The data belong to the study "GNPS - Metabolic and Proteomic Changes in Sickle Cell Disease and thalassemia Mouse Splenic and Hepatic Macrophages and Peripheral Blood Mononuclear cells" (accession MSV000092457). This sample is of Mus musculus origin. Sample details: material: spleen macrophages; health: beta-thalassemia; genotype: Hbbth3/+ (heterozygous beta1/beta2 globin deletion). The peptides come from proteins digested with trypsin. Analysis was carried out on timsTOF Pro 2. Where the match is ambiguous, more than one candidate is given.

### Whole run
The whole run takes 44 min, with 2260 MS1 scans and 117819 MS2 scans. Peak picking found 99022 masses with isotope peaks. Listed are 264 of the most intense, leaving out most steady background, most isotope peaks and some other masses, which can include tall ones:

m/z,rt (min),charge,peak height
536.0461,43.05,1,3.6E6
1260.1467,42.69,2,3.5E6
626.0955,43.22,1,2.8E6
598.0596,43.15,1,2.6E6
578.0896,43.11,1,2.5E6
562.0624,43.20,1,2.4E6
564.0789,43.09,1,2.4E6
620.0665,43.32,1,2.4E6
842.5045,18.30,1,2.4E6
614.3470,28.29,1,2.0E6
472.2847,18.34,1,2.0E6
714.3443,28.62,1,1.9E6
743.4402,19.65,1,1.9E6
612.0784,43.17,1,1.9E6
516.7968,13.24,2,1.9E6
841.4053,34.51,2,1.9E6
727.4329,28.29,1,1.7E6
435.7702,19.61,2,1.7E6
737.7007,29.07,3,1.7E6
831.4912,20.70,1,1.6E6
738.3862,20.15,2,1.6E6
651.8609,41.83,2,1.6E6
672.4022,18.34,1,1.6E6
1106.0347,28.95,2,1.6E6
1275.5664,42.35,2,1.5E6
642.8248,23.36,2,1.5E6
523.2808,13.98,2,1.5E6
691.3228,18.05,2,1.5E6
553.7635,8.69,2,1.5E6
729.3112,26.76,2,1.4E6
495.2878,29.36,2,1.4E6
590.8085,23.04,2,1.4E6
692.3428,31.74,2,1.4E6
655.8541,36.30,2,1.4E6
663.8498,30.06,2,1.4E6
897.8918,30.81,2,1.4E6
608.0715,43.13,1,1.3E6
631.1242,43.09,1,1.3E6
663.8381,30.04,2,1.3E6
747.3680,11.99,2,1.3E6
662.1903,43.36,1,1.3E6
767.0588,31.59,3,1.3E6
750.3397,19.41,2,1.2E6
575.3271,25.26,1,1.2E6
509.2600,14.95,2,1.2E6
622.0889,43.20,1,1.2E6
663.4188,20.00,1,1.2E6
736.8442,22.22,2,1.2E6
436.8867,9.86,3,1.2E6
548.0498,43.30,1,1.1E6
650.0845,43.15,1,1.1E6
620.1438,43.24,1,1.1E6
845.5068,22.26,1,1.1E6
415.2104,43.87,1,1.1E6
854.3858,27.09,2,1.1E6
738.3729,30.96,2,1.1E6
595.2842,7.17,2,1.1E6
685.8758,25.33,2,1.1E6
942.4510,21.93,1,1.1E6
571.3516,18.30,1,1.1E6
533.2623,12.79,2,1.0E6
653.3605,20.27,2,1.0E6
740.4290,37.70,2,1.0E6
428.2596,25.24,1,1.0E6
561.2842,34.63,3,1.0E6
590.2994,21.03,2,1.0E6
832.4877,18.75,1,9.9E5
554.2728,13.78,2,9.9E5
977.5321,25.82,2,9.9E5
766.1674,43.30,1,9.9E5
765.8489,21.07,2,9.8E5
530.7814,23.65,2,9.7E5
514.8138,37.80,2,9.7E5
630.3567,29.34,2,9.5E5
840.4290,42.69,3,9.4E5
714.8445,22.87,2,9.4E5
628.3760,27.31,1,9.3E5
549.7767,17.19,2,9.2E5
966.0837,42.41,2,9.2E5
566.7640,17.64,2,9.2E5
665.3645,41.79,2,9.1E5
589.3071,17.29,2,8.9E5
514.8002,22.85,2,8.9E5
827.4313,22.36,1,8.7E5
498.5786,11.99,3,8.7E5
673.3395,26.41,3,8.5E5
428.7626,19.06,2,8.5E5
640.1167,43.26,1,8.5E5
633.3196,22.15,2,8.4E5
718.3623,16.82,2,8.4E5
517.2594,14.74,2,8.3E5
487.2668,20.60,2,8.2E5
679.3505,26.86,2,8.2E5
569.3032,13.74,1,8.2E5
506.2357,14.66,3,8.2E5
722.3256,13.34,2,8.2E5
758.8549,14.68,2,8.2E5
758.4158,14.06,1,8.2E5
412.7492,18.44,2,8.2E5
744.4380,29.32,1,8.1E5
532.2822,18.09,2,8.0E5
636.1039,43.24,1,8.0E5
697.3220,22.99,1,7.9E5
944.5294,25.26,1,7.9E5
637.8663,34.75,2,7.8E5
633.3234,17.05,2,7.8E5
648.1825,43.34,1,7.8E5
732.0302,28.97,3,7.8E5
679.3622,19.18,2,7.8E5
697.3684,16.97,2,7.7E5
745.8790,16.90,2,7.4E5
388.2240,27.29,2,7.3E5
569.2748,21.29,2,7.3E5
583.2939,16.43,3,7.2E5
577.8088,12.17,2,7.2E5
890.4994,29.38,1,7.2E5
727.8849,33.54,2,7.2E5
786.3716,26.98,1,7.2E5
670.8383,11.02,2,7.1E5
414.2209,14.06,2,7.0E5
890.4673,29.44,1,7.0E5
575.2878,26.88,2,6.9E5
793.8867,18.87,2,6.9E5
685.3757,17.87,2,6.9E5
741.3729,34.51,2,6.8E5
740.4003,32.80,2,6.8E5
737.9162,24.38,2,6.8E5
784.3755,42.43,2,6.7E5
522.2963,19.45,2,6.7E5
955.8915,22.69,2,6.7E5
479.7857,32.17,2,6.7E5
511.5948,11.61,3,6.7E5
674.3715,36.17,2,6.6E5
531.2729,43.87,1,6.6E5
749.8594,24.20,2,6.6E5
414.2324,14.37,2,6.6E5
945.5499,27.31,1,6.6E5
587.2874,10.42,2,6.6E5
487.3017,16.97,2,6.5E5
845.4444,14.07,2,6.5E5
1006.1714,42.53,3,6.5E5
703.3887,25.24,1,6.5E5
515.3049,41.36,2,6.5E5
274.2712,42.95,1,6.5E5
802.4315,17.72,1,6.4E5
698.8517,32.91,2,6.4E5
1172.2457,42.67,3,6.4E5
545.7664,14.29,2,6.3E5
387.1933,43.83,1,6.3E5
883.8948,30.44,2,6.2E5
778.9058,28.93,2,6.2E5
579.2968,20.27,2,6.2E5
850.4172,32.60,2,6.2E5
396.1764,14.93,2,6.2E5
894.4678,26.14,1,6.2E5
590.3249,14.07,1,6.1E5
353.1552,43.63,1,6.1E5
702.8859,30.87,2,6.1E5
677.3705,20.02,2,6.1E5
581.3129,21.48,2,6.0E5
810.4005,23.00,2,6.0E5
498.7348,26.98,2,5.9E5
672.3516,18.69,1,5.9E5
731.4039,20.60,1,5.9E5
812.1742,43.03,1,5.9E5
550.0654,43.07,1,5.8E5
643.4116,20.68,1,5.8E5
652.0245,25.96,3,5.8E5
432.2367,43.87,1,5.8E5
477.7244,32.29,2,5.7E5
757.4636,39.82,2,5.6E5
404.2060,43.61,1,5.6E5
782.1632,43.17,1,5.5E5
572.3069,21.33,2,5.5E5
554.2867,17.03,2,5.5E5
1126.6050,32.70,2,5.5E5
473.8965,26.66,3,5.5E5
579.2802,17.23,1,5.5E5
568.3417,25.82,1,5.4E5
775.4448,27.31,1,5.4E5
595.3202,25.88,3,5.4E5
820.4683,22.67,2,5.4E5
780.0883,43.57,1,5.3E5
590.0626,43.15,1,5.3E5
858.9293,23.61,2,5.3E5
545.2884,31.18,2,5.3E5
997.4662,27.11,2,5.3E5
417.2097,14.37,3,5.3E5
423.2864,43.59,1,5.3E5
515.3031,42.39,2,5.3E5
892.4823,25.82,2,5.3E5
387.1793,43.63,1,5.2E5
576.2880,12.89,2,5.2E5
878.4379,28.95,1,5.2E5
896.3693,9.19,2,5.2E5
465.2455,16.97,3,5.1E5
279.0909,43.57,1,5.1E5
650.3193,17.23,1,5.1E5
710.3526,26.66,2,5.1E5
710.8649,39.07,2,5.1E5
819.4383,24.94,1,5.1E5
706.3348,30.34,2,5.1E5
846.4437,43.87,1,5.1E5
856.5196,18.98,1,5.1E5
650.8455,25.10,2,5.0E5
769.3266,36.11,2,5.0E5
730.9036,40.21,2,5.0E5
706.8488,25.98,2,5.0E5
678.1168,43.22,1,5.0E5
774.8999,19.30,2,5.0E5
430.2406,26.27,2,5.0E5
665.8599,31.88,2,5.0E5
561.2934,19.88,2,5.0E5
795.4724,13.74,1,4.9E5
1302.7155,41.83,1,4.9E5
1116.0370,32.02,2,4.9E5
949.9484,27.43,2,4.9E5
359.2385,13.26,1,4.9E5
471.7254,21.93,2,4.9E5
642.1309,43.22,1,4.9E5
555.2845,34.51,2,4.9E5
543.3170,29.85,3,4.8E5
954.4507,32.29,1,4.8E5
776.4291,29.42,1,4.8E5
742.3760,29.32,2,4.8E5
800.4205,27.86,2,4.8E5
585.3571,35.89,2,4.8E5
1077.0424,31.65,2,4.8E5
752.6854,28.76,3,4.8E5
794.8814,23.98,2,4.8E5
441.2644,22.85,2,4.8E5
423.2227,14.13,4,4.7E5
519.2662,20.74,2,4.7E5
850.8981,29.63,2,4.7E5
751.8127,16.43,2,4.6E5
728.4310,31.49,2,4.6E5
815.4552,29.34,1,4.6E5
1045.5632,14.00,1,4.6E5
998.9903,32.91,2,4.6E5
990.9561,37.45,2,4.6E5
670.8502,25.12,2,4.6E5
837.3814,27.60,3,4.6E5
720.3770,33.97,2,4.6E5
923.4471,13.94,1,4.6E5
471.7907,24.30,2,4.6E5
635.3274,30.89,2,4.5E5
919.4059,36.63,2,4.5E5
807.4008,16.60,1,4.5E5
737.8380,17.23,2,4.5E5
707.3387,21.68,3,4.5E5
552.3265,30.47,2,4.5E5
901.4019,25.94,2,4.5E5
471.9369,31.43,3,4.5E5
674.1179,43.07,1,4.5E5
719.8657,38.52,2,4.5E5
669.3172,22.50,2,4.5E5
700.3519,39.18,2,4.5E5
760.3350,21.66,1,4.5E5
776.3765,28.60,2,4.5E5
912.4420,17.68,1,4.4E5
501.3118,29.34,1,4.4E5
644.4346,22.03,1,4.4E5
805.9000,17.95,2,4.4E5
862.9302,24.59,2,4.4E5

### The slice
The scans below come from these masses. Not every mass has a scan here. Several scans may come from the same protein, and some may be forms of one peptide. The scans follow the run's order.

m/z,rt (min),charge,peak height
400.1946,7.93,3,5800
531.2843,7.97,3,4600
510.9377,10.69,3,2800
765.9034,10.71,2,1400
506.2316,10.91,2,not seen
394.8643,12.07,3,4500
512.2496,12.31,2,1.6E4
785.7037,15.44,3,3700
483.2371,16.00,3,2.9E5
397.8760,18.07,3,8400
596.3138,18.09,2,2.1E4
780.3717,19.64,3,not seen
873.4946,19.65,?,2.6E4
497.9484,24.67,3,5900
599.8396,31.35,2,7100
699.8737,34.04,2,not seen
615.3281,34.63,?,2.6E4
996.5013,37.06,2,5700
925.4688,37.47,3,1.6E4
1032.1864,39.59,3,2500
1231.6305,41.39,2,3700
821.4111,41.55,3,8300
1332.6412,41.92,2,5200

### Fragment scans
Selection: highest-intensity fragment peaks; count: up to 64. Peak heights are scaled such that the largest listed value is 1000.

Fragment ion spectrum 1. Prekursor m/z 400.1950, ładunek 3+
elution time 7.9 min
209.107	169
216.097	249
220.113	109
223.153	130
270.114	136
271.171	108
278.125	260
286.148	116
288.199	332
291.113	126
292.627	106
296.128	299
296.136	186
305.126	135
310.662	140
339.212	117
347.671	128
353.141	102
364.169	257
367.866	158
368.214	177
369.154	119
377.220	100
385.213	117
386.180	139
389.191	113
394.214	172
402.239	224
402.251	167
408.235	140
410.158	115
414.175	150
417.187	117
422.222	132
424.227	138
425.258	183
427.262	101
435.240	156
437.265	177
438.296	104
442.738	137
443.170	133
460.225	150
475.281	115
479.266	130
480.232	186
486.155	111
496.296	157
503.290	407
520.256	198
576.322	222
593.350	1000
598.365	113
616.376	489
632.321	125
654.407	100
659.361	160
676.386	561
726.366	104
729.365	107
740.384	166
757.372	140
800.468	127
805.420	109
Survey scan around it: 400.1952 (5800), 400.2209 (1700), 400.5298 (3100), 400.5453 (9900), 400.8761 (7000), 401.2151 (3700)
Fragment matches:
y2-NH3 271.171
int. SAH-H2O 278.125
y2 288.199
int. SAH 296.136
y3-NH3 408.235
y3 425.258
int. SAHM[Oxidation] 443.170
y4-NH3 479.266
y4 496.296
y5-NH3 576.322
y5 593.350
y6-CH4SO 676.386
y6 740.384
Best match: YSAHM[Oxidation]PAHLR (very high, 99%)

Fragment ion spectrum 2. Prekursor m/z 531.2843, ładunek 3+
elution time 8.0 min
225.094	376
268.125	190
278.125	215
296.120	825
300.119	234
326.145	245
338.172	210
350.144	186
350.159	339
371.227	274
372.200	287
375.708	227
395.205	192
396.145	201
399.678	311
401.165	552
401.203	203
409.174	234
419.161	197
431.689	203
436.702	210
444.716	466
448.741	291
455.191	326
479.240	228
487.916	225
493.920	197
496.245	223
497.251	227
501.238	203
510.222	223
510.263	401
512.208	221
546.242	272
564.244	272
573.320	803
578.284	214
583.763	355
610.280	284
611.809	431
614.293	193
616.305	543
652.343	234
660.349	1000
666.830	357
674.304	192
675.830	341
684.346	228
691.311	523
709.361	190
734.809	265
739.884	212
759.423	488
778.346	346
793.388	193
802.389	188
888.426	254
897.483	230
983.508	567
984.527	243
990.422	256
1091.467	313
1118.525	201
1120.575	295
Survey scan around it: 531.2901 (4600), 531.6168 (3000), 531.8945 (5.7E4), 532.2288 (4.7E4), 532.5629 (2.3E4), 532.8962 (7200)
Fragment matches:
int. SPD 300.119
int. THS 326.145
b3 371.227
int. SPDT 401.165
y8²⁺ 448.741
int. KETH 496.245
b9²⁺ 510.263
y5 573.320
b11²⁺ 616.305
y6 660.349
b12²⁺ 666.830
y12²⁺ 675.830
y13²⁺ 739.884
y7 759.423
y9 983.508
y10 1120.575
Best match: LKETHSHVSPDTIK (very high, 99%)

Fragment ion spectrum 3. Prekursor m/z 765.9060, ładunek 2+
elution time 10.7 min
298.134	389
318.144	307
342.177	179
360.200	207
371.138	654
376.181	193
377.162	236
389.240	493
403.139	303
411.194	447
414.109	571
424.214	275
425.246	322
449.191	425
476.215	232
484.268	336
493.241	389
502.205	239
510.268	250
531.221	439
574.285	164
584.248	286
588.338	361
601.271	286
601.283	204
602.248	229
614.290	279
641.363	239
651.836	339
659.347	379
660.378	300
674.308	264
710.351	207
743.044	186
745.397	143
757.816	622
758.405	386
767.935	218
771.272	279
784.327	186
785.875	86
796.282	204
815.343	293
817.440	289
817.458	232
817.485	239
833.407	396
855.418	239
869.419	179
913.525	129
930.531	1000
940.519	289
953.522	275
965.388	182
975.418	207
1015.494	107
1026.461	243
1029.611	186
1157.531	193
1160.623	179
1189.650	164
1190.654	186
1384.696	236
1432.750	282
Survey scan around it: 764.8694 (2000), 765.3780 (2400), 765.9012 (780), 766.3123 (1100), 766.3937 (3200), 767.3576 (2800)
Fragment matches:
b3 342.177
int. NQC[Carbamidomethyl] 403.139
b4 502.205
b5-NH3 584.248
y5 588.338
b5 601.271
y12²⁺ 659.347
y8 817.458
b8-NH3 855.418
y9-NH3 913.525
y9 930.531
y10 1029.611
y11 1189.650
y11 isotope 1190.654
b13 1384.696
Best match: VNQC[Carbamidomethyl]VIGTAQANKK (very high, 99%)

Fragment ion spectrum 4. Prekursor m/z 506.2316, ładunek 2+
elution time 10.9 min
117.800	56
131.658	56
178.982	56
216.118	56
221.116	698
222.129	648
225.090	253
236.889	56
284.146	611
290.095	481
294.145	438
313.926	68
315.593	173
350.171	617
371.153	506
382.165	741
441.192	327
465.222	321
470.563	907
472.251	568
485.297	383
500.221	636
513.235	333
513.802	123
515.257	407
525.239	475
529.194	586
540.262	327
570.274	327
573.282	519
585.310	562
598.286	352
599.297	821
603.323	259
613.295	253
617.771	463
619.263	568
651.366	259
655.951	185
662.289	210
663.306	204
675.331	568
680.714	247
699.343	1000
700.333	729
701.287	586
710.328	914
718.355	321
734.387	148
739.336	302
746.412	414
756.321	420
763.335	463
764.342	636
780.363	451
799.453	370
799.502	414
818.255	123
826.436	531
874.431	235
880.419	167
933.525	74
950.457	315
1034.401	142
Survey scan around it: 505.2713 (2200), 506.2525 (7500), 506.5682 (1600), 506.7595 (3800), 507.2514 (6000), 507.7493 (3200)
Fragment matches:
b3 350.171
y5 515.257
y6 662.289
y7-CH4SO 699.343
y7 763.335
Best match: TFTM[Oxidation]EGGPR (high, 90%)

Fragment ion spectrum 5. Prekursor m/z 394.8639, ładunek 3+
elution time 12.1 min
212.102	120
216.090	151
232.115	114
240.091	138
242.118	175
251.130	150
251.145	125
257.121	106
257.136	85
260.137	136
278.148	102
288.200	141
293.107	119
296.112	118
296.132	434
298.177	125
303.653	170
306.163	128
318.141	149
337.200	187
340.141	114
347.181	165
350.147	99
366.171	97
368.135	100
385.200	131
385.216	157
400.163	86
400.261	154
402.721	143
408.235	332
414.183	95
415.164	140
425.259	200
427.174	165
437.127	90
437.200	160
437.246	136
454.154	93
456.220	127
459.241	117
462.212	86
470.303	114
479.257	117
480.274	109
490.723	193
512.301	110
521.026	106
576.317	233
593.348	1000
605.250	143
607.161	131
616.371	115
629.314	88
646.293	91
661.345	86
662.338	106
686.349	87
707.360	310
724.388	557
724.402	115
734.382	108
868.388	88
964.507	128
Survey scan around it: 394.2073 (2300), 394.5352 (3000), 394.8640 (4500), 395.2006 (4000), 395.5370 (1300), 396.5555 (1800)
Against scan 1, the neutral mass is about 15.99 Da lighter. Shared peaks include scan 1's y2, y3 and y5. Moved by the same mass: scan 1's y6 to 724.388.
Fragment matches:
y2 288.200
int. AHM 340.141
y3-NH3 408.235
y3 425.259
int. SAHM 427.174
y5-NH3 576.317
y5 593.348
y6-NH3 707.360
y6 724.388
Best match: YSAHMPAHLR (high, 90%)

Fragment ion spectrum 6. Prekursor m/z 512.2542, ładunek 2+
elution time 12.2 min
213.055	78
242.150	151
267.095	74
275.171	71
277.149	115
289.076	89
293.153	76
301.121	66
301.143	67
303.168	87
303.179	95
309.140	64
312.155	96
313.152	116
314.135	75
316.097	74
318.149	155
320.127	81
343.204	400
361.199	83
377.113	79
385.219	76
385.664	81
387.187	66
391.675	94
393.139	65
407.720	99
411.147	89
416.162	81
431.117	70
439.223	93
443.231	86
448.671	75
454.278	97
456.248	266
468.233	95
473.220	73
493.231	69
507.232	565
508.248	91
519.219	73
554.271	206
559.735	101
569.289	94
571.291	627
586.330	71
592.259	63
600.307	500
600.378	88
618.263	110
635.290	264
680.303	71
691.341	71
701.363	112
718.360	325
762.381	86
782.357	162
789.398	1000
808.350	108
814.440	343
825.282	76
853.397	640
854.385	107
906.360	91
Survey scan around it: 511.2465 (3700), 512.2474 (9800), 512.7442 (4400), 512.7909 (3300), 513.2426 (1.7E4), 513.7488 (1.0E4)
Fragment matches:
b3 242.150
y2 303.179
y5²⁺ 318.149
y4-CH4SO 443.231
y4 507.232
y5-CH4SO 571.291
y5-NH3 618.263
y5 635.290
y6-CH4SO 718.360
y6 782.357
y7-CH4SO 789.398
y7 853.397
Best match: AVAFQM[Oxidation]GQR (very high, 99%)

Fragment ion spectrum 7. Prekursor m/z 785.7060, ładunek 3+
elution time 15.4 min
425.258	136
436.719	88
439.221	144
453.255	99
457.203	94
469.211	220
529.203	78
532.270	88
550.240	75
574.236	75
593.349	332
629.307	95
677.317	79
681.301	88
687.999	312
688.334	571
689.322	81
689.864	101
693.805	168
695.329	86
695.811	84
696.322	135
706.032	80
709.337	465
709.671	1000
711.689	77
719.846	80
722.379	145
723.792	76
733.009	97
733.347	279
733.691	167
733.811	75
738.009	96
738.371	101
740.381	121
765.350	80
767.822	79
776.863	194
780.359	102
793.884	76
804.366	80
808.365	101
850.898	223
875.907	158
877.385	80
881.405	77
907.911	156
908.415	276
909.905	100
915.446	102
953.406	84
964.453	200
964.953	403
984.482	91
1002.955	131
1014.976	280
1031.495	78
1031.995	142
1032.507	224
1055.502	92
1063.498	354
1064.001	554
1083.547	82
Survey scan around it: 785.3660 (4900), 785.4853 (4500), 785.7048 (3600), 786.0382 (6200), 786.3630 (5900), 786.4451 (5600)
Against scan 1, the neutral mass is about 1156.53 Da heavier. Recurring here: scan 1's y3, y5 and y6.
Fragment matches:
y3 425.258
y7²⁺ 439.221
y5 593.349
b13-NH3²⁺ 695.811
y18³⁺ 709.337
y18³⁺ isotope 709.671
y12-NH3²⁺ 719.846
y19³⁺ 733.009
y6 740.381
b15²⁺ 808.365
y15-CH4SO²⁺ 875.907
y15²⁺ 907.911
y15²⁺ isotope 908.415
y16²⁺ 964.453
y16²⁺ isotope 964.953
y17²⁺ 1014.976
y18-CH4SO²⁺ 1031.495
y18-CH4SO²⁺ isotope 1031.995
y18²⁺ 1063.498
y18²⁺ isotope 1064.001
Best match: ASAPTLDDEEKYSAHM[Oxidation]PAHLR (high, 90%)

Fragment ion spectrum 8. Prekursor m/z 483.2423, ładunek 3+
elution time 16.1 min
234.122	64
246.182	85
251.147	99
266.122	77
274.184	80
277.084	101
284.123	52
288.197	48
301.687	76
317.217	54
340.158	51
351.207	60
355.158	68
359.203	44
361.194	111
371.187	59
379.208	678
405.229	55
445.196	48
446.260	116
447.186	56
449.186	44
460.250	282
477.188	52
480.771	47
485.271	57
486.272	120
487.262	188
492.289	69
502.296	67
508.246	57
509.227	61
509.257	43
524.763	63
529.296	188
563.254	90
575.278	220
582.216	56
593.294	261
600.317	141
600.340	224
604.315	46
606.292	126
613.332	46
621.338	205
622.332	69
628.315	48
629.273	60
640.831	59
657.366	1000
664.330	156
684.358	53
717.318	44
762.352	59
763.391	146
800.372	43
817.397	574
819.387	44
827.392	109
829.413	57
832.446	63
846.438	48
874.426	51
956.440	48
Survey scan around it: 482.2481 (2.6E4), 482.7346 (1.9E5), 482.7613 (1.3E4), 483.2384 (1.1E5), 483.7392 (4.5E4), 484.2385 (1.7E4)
Fragment matches:
y2 246.182
b2 251.147
y3 317.217
a3 351.207
b3-H2O 361.194
b3 379.208
y4 446.260
b4 492.289
int. HQIE 508.246
y5-CH4SO 529.296
y5-H2O 575.278
y5 593.294
b5-NH3 604.315
b5 621.338
y6 664.330
y7-CH4SO 763.391
y7 827.392
y8 956.440
Best match: IHQIEYAM[Oxidation]EAVK (very high, 99%)

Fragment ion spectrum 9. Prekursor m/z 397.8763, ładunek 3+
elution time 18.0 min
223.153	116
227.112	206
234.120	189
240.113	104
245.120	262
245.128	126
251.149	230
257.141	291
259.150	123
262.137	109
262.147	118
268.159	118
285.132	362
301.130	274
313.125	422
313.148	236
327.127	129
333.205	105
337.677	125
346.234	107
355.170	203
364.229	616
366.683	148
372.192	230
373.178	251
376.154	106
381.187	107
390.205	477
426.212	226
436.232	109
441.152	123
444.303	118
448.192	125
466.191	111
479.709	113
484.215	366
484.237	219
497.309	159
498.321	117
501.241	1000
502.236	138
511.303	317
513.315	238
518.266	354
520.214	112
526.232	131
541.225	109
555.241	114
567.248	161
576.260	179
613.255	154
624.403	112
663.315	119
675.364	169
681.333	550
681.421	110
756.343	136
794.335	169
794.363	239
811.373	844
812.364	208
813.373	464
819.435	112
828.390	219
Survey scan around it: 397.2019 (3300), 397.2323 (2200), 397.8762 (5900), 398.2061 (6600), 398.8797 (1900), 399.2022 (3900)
Fragment matches:
y2-NH3 245.128
y2 262.147
b5²⁺ 337.677
b3 364.229
y3-H2O 372.192
y3-NH3 373.178
y3 390.205
int. HFY 448.192
y4-NH3 501.241
b4 511.303
y4 518.266
int. FYQQ 567.248
y5-H2O 663.315
y5 681.333
y6-NH3 811.373
y6 828.390
Best match: LLHFYQQSR (very high, 98%)

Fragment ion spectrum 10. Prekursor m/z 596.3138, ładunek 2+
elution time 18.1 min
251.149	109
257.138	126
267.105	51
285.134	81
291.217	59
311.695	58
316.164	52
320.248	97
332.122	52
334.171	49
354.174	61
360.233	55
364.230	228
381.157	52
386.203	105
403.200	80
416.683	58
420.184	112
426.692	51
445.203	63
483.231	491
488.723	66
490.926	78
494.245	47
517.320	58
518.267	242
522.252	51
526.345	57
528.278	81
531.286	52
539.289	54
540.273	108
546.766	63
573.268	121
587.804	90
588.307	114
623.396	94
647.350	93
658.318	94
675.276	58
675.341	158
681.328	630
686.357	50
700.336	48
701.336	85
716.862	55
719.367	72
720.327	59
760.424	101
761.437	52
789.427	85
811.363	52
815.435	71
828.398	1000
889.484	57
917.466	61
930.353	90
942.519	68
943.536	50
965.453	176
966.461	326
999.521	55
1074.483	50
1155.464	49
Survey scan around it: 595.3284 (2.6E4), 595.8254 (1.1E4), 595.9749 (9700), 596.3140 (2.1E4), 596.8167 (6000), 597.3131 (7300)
Same neutral mass as scan 9, at another charge and at about the same time. Shared peaks include that scan's b3, y4, y5 and y6.
Fragment matches:
int. LH 251.149
int. HF-CO 257.138
int. HF 285.134
b3 364.230
int. YQQ 420.184
y7²⁺ 483.231
y4 518.267
precursor-NH3²⁺ 587.804
precursor-NH3²⁺ isotope 588.307
y5 681.328
y6-NH3 811.363
y6 828.398
y7 965.453
Best match: LLHFYQQSR (very high, 99%)

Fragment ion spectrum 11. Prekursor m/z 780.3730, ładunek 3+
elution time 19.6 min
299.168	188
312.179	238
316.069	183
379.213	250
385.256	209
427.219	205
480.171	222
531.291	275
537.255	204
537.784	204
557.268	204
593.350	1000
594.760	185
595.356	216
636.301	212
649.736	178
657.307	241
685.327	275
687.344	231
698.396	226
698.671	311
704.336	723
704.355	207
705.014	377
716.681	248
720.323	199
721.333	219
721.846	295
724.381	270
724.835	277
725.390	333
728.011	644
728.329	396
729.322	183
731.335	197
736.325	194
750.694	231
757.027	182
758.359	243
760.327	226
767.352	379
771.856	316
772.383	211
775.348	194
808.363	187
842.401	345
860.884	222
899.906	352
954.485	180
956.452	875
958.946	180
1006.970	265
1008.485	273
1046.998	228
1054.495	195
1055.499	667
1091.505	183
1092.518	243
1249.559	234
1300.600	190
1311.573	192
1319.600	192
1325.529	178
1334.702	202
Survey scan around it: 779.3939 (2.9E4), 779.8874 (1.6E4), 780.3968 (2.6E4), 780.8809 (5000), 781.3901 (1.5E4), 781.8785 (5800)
Compared with scan 7, the neutral mass is about 16.00 Da lighter. Recurring here: scan 7's b15²⁺ and y5. Shifted by that mass, divided by the ion's charge: that scan's y6 to 724.381, y15²⁺ to 899.906, y16²⁺ to 956.452, y17²⁺ to 1006.970, y18²⁺ to 1055.499.
Fragment matches:
int. PTLD 427.219
y5 593.350
y6 724.381
b15²⁺ 808.363
y14²⁺ 842.401
y15²⁺ 899.906
y16²⁺ 956.452
y17²⁺ 1006.970
y18-NH3²⁺ 1046.998
y18²⁺ 1055.499
Best match: ASAPTLDDEEKYSAHMPAHLR (high, 90%)

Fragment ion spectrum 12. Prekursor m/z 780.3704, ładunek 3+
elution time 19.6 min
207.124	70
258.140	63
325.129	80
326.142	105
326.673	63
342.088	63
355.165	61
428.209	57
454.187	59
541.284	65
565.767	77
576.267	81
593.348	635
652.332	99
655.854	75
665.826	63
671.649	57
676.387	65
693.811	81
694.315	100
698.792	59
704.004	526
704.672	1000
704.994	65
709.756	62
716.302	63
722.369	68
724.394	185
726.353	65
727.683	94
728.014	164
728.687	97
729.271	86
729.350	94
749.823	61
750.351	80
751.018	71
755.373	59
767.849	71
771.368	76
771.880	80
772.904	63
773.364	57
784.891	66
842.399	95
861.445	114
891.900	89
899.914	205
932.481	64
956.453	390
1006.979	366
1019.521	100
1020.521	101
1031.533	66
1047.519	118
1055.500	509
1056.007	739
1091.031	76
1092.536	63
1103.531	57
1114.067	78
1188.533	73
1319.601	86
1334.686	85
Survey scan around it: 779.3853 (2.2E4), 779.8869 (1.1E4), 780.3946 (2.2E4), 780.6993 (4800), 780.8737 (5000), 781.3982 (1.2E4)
The same precursor as scan 11 and at about the same time. Recurring here: that scan's y5, y6, y14²⁺, y15²⁺, y16²⁺, y17²⁺ and y18²⁺.
Fragment matches:
b5 428.209
y5 593.348
y11²⁺ 655.854
y18³⁺ 704.004
y6 724.394
y19³⁺ 727.683
y19³⁺ isotope 728.014
y13²⁺ 784.891
y14²⁺ 842.399
y7 861.445
y15²⁺ 899.914
y8 932.481
y16²⁺ 956.453
y17²⁺ 1006.979
y9 1019.521
y9 isotope 1020.521
y18²⁺ 1055.500
y18²⁺ isotope 1056.007
y19²⁺ 1091.031
Best match: ASAPTLDDEEKYSAHMPAHLR (very high, 99%)

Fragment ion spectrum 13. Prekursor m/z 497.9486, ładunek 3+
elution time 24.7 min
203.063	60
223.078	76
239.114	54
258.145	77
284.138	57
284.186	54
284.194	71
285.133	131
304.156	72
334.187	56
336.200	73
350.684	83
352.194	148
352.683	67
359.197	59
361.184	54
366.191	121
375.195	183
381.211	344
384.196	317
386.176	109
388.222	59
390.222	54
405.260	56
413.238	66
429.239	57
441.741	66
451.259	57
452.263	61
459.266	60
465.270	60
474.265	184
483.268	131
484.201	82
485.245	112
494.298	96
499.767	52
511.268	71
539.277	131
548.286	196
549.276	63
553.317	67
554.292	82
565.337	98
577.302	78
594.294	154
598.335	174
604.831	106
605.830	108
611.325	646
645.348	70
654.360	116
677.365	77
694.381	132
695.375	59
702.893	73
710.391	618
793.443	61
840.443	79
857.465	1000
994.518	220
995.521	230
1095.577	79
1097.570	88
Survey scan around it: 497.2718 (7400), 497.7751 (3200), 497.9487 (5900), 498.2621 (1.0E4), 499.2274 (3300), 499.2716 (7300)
Fragment matches:
int. TH 239.114
b3 284.194
int. HF 285.133
y2 304.156
int. ITH-H2O 334.187
int. VHV 336.200
int. ITH 352.194
y3 375.195
y7²⁺ 429.239
y4 474.265
int. FVHV 483.268
y9-H2O²⁺ 539.277
y9²⁺ 548.286
y5-NH3 594.294
y10²⁺ 604.831
y5 611.325
y11-H2O²⁺ 645.348
y11²⁺ 654.360
y6 710.391
y7-NH3 840.443
y7 857.465
y8 994.518
y8 isotope 995.521
y9 1095.577
Best match: ALVITHFVHVAER (very high, 99%)

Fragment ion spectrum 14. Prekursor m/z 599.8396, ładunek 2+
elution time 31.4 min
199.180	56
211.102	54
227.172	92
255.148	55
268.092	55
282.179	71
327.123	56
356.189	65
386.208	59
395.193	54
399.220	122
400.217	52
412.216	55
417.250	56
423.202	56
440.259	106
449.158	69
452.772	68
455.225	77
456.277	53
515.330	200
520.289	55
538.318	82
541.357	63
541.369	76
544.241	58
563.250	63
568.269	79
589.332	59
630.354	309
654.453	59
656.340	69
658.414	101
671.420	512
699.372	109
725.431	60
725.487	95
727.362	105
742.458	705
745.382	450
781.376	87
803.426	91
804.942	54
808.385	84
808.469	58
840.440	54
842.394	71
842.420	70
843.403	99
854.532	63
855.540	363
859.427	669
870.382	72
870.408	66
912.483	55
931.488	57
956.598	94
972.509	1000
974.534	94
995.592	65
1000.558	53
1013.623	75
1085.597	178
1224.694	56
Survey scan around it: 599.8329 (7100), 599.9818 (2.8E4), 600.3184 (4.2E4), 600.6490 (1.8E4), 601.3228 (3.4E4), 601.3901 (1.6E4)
Fragment matches: -
Best match: not identified

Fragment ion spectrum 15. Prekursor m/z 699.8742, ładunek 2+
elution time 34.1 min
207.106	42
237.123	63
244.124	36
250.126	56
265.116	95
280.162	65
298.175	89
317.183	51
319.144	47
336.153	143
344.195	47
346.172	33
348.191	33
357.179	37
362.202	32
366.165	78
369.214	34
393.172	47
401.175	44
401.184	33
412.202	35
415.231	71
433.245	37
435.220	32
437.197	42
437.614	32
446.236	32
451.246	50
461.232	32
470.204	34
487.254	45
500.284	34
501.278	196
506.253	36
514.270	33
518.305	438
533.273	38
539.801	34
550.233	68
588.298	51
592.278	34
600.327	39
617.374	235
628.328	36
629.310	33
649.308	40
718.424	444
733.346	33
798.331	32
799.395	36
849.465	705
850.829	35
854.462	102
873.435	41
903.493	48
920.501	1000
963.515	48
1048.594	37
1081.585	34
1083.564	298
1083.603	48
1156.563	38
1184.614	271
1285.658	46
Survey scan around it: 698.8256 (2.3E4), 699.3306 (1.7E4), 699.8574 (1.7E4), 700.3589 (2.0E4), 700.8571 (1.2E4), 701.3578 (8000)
Fragment matches:
int. TY-CO 237.123
int. TY 265.116
b3-H2O 298.175
int. TYA 336.153
int. VPF 344.195
int. TTY 366.165
y4-NH3 501.278
y4 518.305
y5 617.374
y6 718.424
y7 849.465
y8 920.501
y9 1083.564
y10 1184.614
y11 1285.658
Best match: LTTYAMTVPFVR (very high, 99%)

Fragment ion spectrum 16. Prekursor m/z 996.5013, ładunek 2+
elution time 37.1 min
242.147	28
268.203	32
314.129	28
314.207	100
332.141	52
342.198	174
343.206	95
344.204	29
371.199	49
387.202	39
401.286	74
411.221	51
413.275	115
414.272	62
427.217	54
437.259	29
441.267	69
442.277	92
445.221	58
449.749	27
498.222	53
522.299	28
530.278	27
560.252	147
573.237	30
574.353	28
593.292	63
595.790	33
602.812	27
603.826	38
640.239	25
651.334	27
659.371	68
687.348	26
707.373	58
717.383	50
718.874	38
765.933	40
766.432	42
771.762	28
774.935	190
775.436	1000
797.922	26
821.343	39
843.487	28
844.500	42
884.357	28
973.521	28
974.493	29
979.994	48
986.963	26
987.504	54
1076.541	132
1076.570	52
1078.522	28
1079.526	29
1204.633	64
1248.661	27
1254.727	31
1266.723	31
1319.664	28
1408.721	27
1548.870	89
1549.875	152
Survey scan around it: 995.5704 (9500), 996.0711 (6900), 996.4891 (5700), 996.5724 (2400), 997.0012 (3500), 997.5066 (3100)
Fragment matches:
b3-H2O 314.129
b3 332.141
y3 401.286
b4-H2O 427.217
b4 445.221
b5 560.252
y10²⁺ 602.812
y11-H2O²⁺ 651.334
y5 659.371
precursor-H2O²⁺ 987.504
y9 1076.541
y10 1204.633
y11 1319.664
Best match: [Acetyl]-TSTLDLDKGC[Carbamidomethyl]TVEELLR (very high, 99%)
Further peaks fit a co-eluting peptide: VELVPPTPAEIPTAIQSVK [z=2] - b4 441.267, y5 574.353, y8 843.487, y15 1548.870

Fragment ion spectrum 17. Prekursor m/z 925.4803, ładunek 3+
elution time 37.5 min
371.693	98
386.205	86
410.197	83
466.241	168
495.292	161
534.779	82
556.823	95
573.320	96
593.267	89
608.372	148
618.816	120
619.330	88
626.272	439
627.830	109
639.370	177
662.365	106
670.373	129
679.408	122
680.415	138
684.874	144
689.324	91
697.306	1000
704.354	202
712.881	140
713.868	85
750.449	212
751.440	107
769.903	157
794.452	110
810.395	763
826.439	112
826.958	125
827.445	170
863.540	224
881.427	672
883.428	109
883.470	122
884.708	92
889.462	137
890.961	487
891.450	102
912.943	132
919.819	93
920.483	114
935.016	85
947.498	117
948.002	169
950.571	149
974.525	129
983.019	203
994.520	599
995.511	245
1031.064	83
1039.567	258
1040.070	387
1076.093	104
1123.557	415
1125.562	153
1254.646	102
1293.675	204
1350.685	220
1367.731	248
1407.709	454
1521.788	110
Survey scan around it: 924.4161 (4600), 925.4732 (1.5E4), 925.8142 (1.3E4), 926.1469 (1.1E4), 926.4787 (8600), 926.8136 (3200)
Fragment matches:
y3 466.241
b11-H2O²⁺ 495.292
b6 608.372
y10²⁺ 618.816
y4 626.272
b13²⁺ 627.830
b7 679.408
y5 697.306
y13²⁺ 704.354
b15²⁺ 712.881
b8 750.449
b17²⁺ 769.903
y6 810.395
b18²⁺ 826.439
b9 863.540
y7 881.427
b19²⁺ 890.961
y17²⁺ 912.943
precursor-NH3³⁺ 919.819
b20²⁺ 947.498
b20²⁺ isotope 948.002
b10 950.571
b21-NH3²⁺ 974.525
b21²⁺ 983.019
y8 994.520
b22-NH3²⁺ 1031.064
b22²⁺ 1039.567
b22²⁺ isotope 1040.070
y9 1123.557
b13 1254.646
y11 1293.675
y12 1350.685
b14 1367.731
y13 1407.709
b17-NH3 1521.788
Best match: SPKPVVAAISGSC[Carbamidomethyl]LGGGLELAIAC[Carbamidomethyl]QYR (very high, 99%)

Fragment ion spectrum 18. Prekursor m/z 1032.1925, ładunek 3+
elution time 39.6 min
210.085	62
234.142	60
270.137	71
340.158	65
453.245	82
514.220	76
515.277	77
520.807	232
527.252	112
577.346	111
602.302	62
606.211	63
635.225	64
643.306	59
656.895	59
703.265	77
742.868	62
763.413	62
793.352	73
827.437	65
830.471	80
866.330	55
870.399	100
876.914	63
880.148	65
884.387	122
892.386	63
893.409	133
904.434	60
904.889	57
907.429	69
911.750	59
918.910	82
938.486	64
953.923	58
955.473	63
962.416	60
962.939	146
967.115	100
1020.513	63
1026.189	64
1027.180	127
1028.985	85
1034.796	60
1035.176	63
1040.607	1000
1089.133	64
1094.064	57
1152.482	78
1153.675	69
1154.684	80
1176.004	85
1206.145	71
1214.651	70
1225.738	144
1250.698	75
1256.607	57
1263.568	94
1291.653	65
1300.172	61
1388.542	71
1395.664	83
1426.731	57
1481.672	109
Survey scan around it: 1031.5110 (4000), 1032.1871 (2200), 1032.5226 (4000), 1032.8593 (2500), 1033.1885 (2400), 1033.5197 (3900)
Fragment matches:
y2 234.142
int. PINQ 453.245
y10²⁺ 520.807
y11²⁺ 577.346
y8 830.471
b16²⁺ 892.386
b18-H2O²⁺ 962.416
b18-NH3²⁺ 962.939
precursor-H2O³⁺ 1026.189
y10 1040.607
y11 1153.675
y11 isotope 1154.684
b11 1263.568
b13 1481.672
Best match: [Glu->pyro-Glu]-EVESVTPEHC[Carbamidomethyl]IFASNTSALPINQIAAVSK (very low, 30%); anything else (moderate, 70%)

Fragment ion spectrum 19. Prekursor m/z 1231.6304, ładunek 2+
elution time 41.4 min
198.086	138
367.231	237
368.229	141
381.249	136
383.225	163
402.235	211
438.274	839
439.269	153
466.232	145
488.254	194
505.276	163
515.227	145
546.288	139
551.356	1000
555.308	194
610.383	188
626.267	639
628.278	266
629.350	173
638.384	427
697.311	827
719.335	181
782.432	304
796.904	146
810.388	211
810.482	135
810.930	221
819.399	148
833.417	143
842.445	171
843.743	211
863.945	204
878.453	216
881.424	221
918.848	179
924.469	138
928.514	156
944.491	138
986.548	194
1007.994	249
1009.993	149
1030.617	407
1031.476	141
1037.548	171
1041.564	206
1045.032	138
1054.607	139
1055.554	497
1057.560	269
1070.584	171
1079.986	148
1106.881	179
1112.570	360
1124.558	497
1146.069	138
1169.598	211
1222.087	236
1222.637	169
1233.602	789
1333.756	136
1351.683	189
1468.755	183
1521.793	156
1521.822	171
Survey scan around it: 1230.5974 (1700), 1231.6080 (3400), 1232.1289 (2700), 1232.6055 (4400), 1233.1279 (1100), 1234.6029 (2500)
Against scan 17, this peptide measures about 312.17 Da lighter. Recurring here: scan 17's y3, y4, y5, y6 and y7. Moved by the same mass: scan 17's b7 to 367.231 (b4 here), b8 to 438.274 (b5 here), b9 to 551.356 (b6 here), b10 to 638.384 (b7 here), b14 to 1055.554 (b11 here).
Fragment matches:
b4 367.231
b5 438.274
y3 466.232
b6 551.356
y4 626.267
b7 638.384
y5 697.311
b9 782.432
y6 810.388
y7 881.424
b10-H2O 924.469
b11-H2O 1037.548
b11 1055.554
b12 1112.570
y22-H2O²⁺ 1124.558
b13 1169.598
precursor-H2O²⁺ 1222.637
b16 1468.755
Best match: PVVAAISGSC[Carbamidomethyl]LGGGLELAIAC[Carbamidomethyl]QYR (very high, 99%)

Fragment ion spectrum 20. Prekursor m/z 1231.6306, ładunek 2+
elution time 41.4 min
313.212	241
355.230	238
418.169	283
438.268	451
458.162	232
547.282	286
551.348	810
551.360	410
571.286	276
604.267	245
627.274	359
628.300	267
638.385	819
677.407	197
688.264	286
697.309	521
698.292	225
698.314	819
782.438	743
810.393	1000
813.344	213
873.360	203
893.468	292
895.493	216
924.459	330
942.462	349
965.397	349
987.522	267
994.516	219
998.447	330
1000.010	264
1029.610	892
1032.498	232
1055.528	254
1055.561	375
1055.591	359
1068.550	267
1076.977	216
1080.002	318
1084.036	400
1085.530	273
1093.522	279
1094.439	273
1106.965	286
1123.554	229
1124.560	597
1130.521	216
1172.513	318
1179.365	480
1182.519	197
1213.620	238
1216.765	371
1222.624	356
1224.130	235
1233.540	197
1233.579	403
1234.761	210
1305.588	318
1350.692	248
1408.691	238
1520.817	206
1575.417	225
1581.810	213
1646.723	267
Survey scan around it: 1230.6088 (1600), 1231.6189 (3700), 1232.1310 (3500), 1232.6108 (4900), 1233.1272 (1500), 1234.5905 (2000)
The same precursor as scan 19 and at about the same time. The peaks in common include scan 19's b5, b6, b7, b9, b11, y5 and y6.
Fragment matches:
b5 438.268
b6 551.360
b7 638.385
b8-H2O 677.407
y5 697.309
b9 782.438
y6 810.393
b10-H2O 924.459
b10 942.462
y8 994.516
b11 1055.561
y21²⁺ 1084.036
y9 1123.554
y22-H2O²⁺ 1124.560
precursor-H2O²⁺ 1222.624
y12 1350.692
y14 1520.817
b17 1581.810
Best match: PVVAAISGSC[Carbamidomethyl]LGGGLELAIAC[Carbamidomethyl]QYR (very high, 99%)

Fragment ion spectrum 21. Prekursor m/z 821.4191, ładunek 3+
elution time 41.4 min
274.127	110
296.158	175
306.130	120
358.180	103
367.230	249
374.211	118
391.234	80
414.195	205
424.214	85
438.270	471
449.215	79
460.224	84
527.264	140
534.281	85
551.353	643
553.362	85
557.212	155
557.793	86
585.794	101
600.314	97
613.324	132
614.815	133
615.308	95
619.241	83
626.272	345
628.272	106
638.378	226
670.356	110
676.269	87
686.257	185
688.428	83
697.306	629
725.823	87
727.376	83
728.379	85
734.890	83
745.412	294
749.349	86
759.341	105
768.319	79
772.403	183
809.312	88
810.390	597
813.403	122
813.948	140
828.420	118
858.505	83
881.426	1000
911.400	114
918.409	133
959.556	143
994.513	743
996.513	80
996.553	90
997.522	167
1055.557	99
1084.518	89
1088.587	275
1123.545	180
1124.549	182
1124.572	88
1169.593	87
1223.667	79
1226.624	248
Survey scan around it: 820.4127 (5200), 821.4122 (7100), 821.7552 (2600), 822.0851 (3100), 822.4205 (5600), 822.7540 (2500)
The same neutral mass as scan 19, at another charge and at about the same time. The peaks in common include scan 19's b6, b7, b11, b13, y4, y5, y6 and y7.
Fragment matches:
b4 367.230
b5 438.270
y3-NH3 449.215
b6 551.353
y4 626.272
b7 638.378
y5 697.306
y6 810.390
y7 881.426
y8 994.513
b11 1055.557
y9 1123.545
y9 isotope 1124.549
y22-H2O²⁺ 1124.572
b13 1169.593
b14 1226.624
Best match: PVVAAISGSC[Carbamidomethyl]LGGGLELAIAC[Carbamidomethyl]QYR (very high, 99%)

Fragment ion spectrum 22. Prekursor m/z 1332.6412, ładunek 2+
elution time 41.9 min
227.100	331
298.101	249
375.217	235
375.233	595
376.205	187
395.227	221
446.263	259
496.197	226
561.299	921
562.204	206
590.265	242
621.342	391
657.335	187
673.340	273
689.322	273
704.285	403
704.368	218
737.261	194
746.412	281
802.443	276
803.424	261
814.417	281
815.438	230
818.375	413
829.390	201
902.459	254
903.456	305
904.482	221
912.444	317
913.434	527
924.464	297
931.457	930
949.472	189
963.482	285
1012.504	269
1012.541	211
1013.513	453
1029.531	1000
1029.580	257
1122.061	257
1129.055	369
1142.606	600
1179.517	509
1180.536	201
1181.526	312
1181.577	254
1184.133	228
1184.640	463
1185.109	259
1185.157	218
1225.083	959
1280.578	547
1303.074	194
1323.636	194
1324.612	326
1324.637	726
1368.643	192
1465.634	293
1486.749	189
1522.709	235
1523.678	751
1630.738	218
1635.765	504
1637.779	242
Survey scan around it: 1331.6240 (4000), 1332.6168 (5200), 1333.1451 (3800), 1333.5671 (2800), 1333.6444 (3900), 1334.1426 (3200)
Fragment matches:
y3 375.233
y5 561.299
b6 704.285
y17²⁺ 818.375
b8-H2O 912.444
b8-NH3 913.434
y19²⁺ 924.464
b9-NH3 1012.504
b9 1029.531
b10 1142.606
y11 1179.517
y24²⁺ 1225.083
y12 1280.578
precursor-H2O²⁺ 1323.636
y15 1465.634
y17 1635.765
Best match: NTPEFDILVIGGGATGC[Carbamidomethyl]GC[Carbamidomethyl]ALDAVTR (high, 90%)

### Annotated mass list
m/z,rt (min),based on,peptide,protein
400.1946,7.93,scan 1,YSAHM[Oxidation]PAHLR,Mzb1
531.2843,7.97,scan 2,LKETHSHVSPDTIK,Rasgrp2
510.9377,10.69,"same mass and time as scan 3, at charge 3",VNQC[Carbamidomethyl]VIGTAQANKK,Kifc1
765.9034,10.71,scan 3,VNQC[Carbamidomethyl]VIGTAQANKK,Kifc1
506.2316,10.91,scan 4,TFTM[Oxidation]EGGPR,Kifc1
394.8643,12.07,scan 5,YSAHMPAHLR,Mzb1
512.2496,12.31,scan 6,AVAFQM[Oxidation]GQR,Mzb1
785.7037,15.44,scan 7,ASAPTLDDEEKYSAHM[Oxidation]PAHLR,Mzb1
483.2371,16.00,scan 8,IHQIEYAM[Oxidation]EAVK,Psma1
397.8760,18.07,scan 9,LLHFYQQSR,Rasgrp2
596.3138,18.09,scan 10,LLHFYQQSR,Rasgrp2
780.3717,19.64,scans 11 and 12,ASAPTLDDEEKYSAHMPAHLR,Mzb1
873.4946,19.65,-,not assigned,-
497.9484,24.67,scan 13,ALVITHFVHVAER,Rasgrp2
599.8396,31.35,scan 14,not assigned,-
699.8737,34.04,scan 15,LTTYAMTVPFVR,Hadha
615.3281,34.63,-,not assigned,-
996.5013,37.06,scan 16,[Acetyl]-TSTLDLDKGC[Carbamidomethyl]TVEELLR,Rasgrp2
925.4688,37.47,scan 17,SPKPVVAAISGSC[Carbamidomethyl]LGGGLELAIAC[Carbamidomethyl]QYR,Hadha
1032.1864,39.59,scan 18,[Glu->pyro-Glu]-EVESVTPEHC[Carbamidomethyl]IFASNTSALPINQIAAVSK (only a guess),"Hadha, if the peptide is right"
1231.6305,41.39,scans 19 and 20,PVVAAISGSC[Carbamidomethyl]LGGGLELAIAC[Carbamidomethyl]QYR,Hadha
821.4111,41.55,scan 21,PVVAAISGSC[Carbamidomethyl]LGGGLELAIAC[Carbamidomethyl]QYR,Hadha
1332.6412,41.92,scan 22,NTPEFDILVIGGGATGC[Carbamidomethyl]GC[Carbamidomethyl]ALDAVTR,Gpd2

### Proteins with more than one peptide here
- Scans 1, 5, 6, 7, 11 and 12: 3 peptides of Marginal zone B- and B1-cell-specific protein (Mzb1, Q9D8I1). These scans cover residues 28-48 and 54-62 of its 188 residues.
- Scans 2, 9, 10, 13 and 16: 4 peptides of RAS guanyl-releasing protein 2 (Rasgrp2, Q9QUG9). These scans cover residues 2-18, 56-64, 221-233 and 258-271 of its 608 residues.
- Scans 3 and 4: 2 peptides of Kinesin-like protein KIFC1 (Kifc1, Q9QWT9). These scans cover residues 418-426 and 661-674 of its 674 residues.
- Scans 15, 17, 19, 20 and 21: 3 peptides of Trifunctional enzyme subunit alpha, mitochondrial (Hadha, Q8BMS1). These scans cover residues 133-159 and 268-279 of its 763 residues. Scan 18 may belong here too.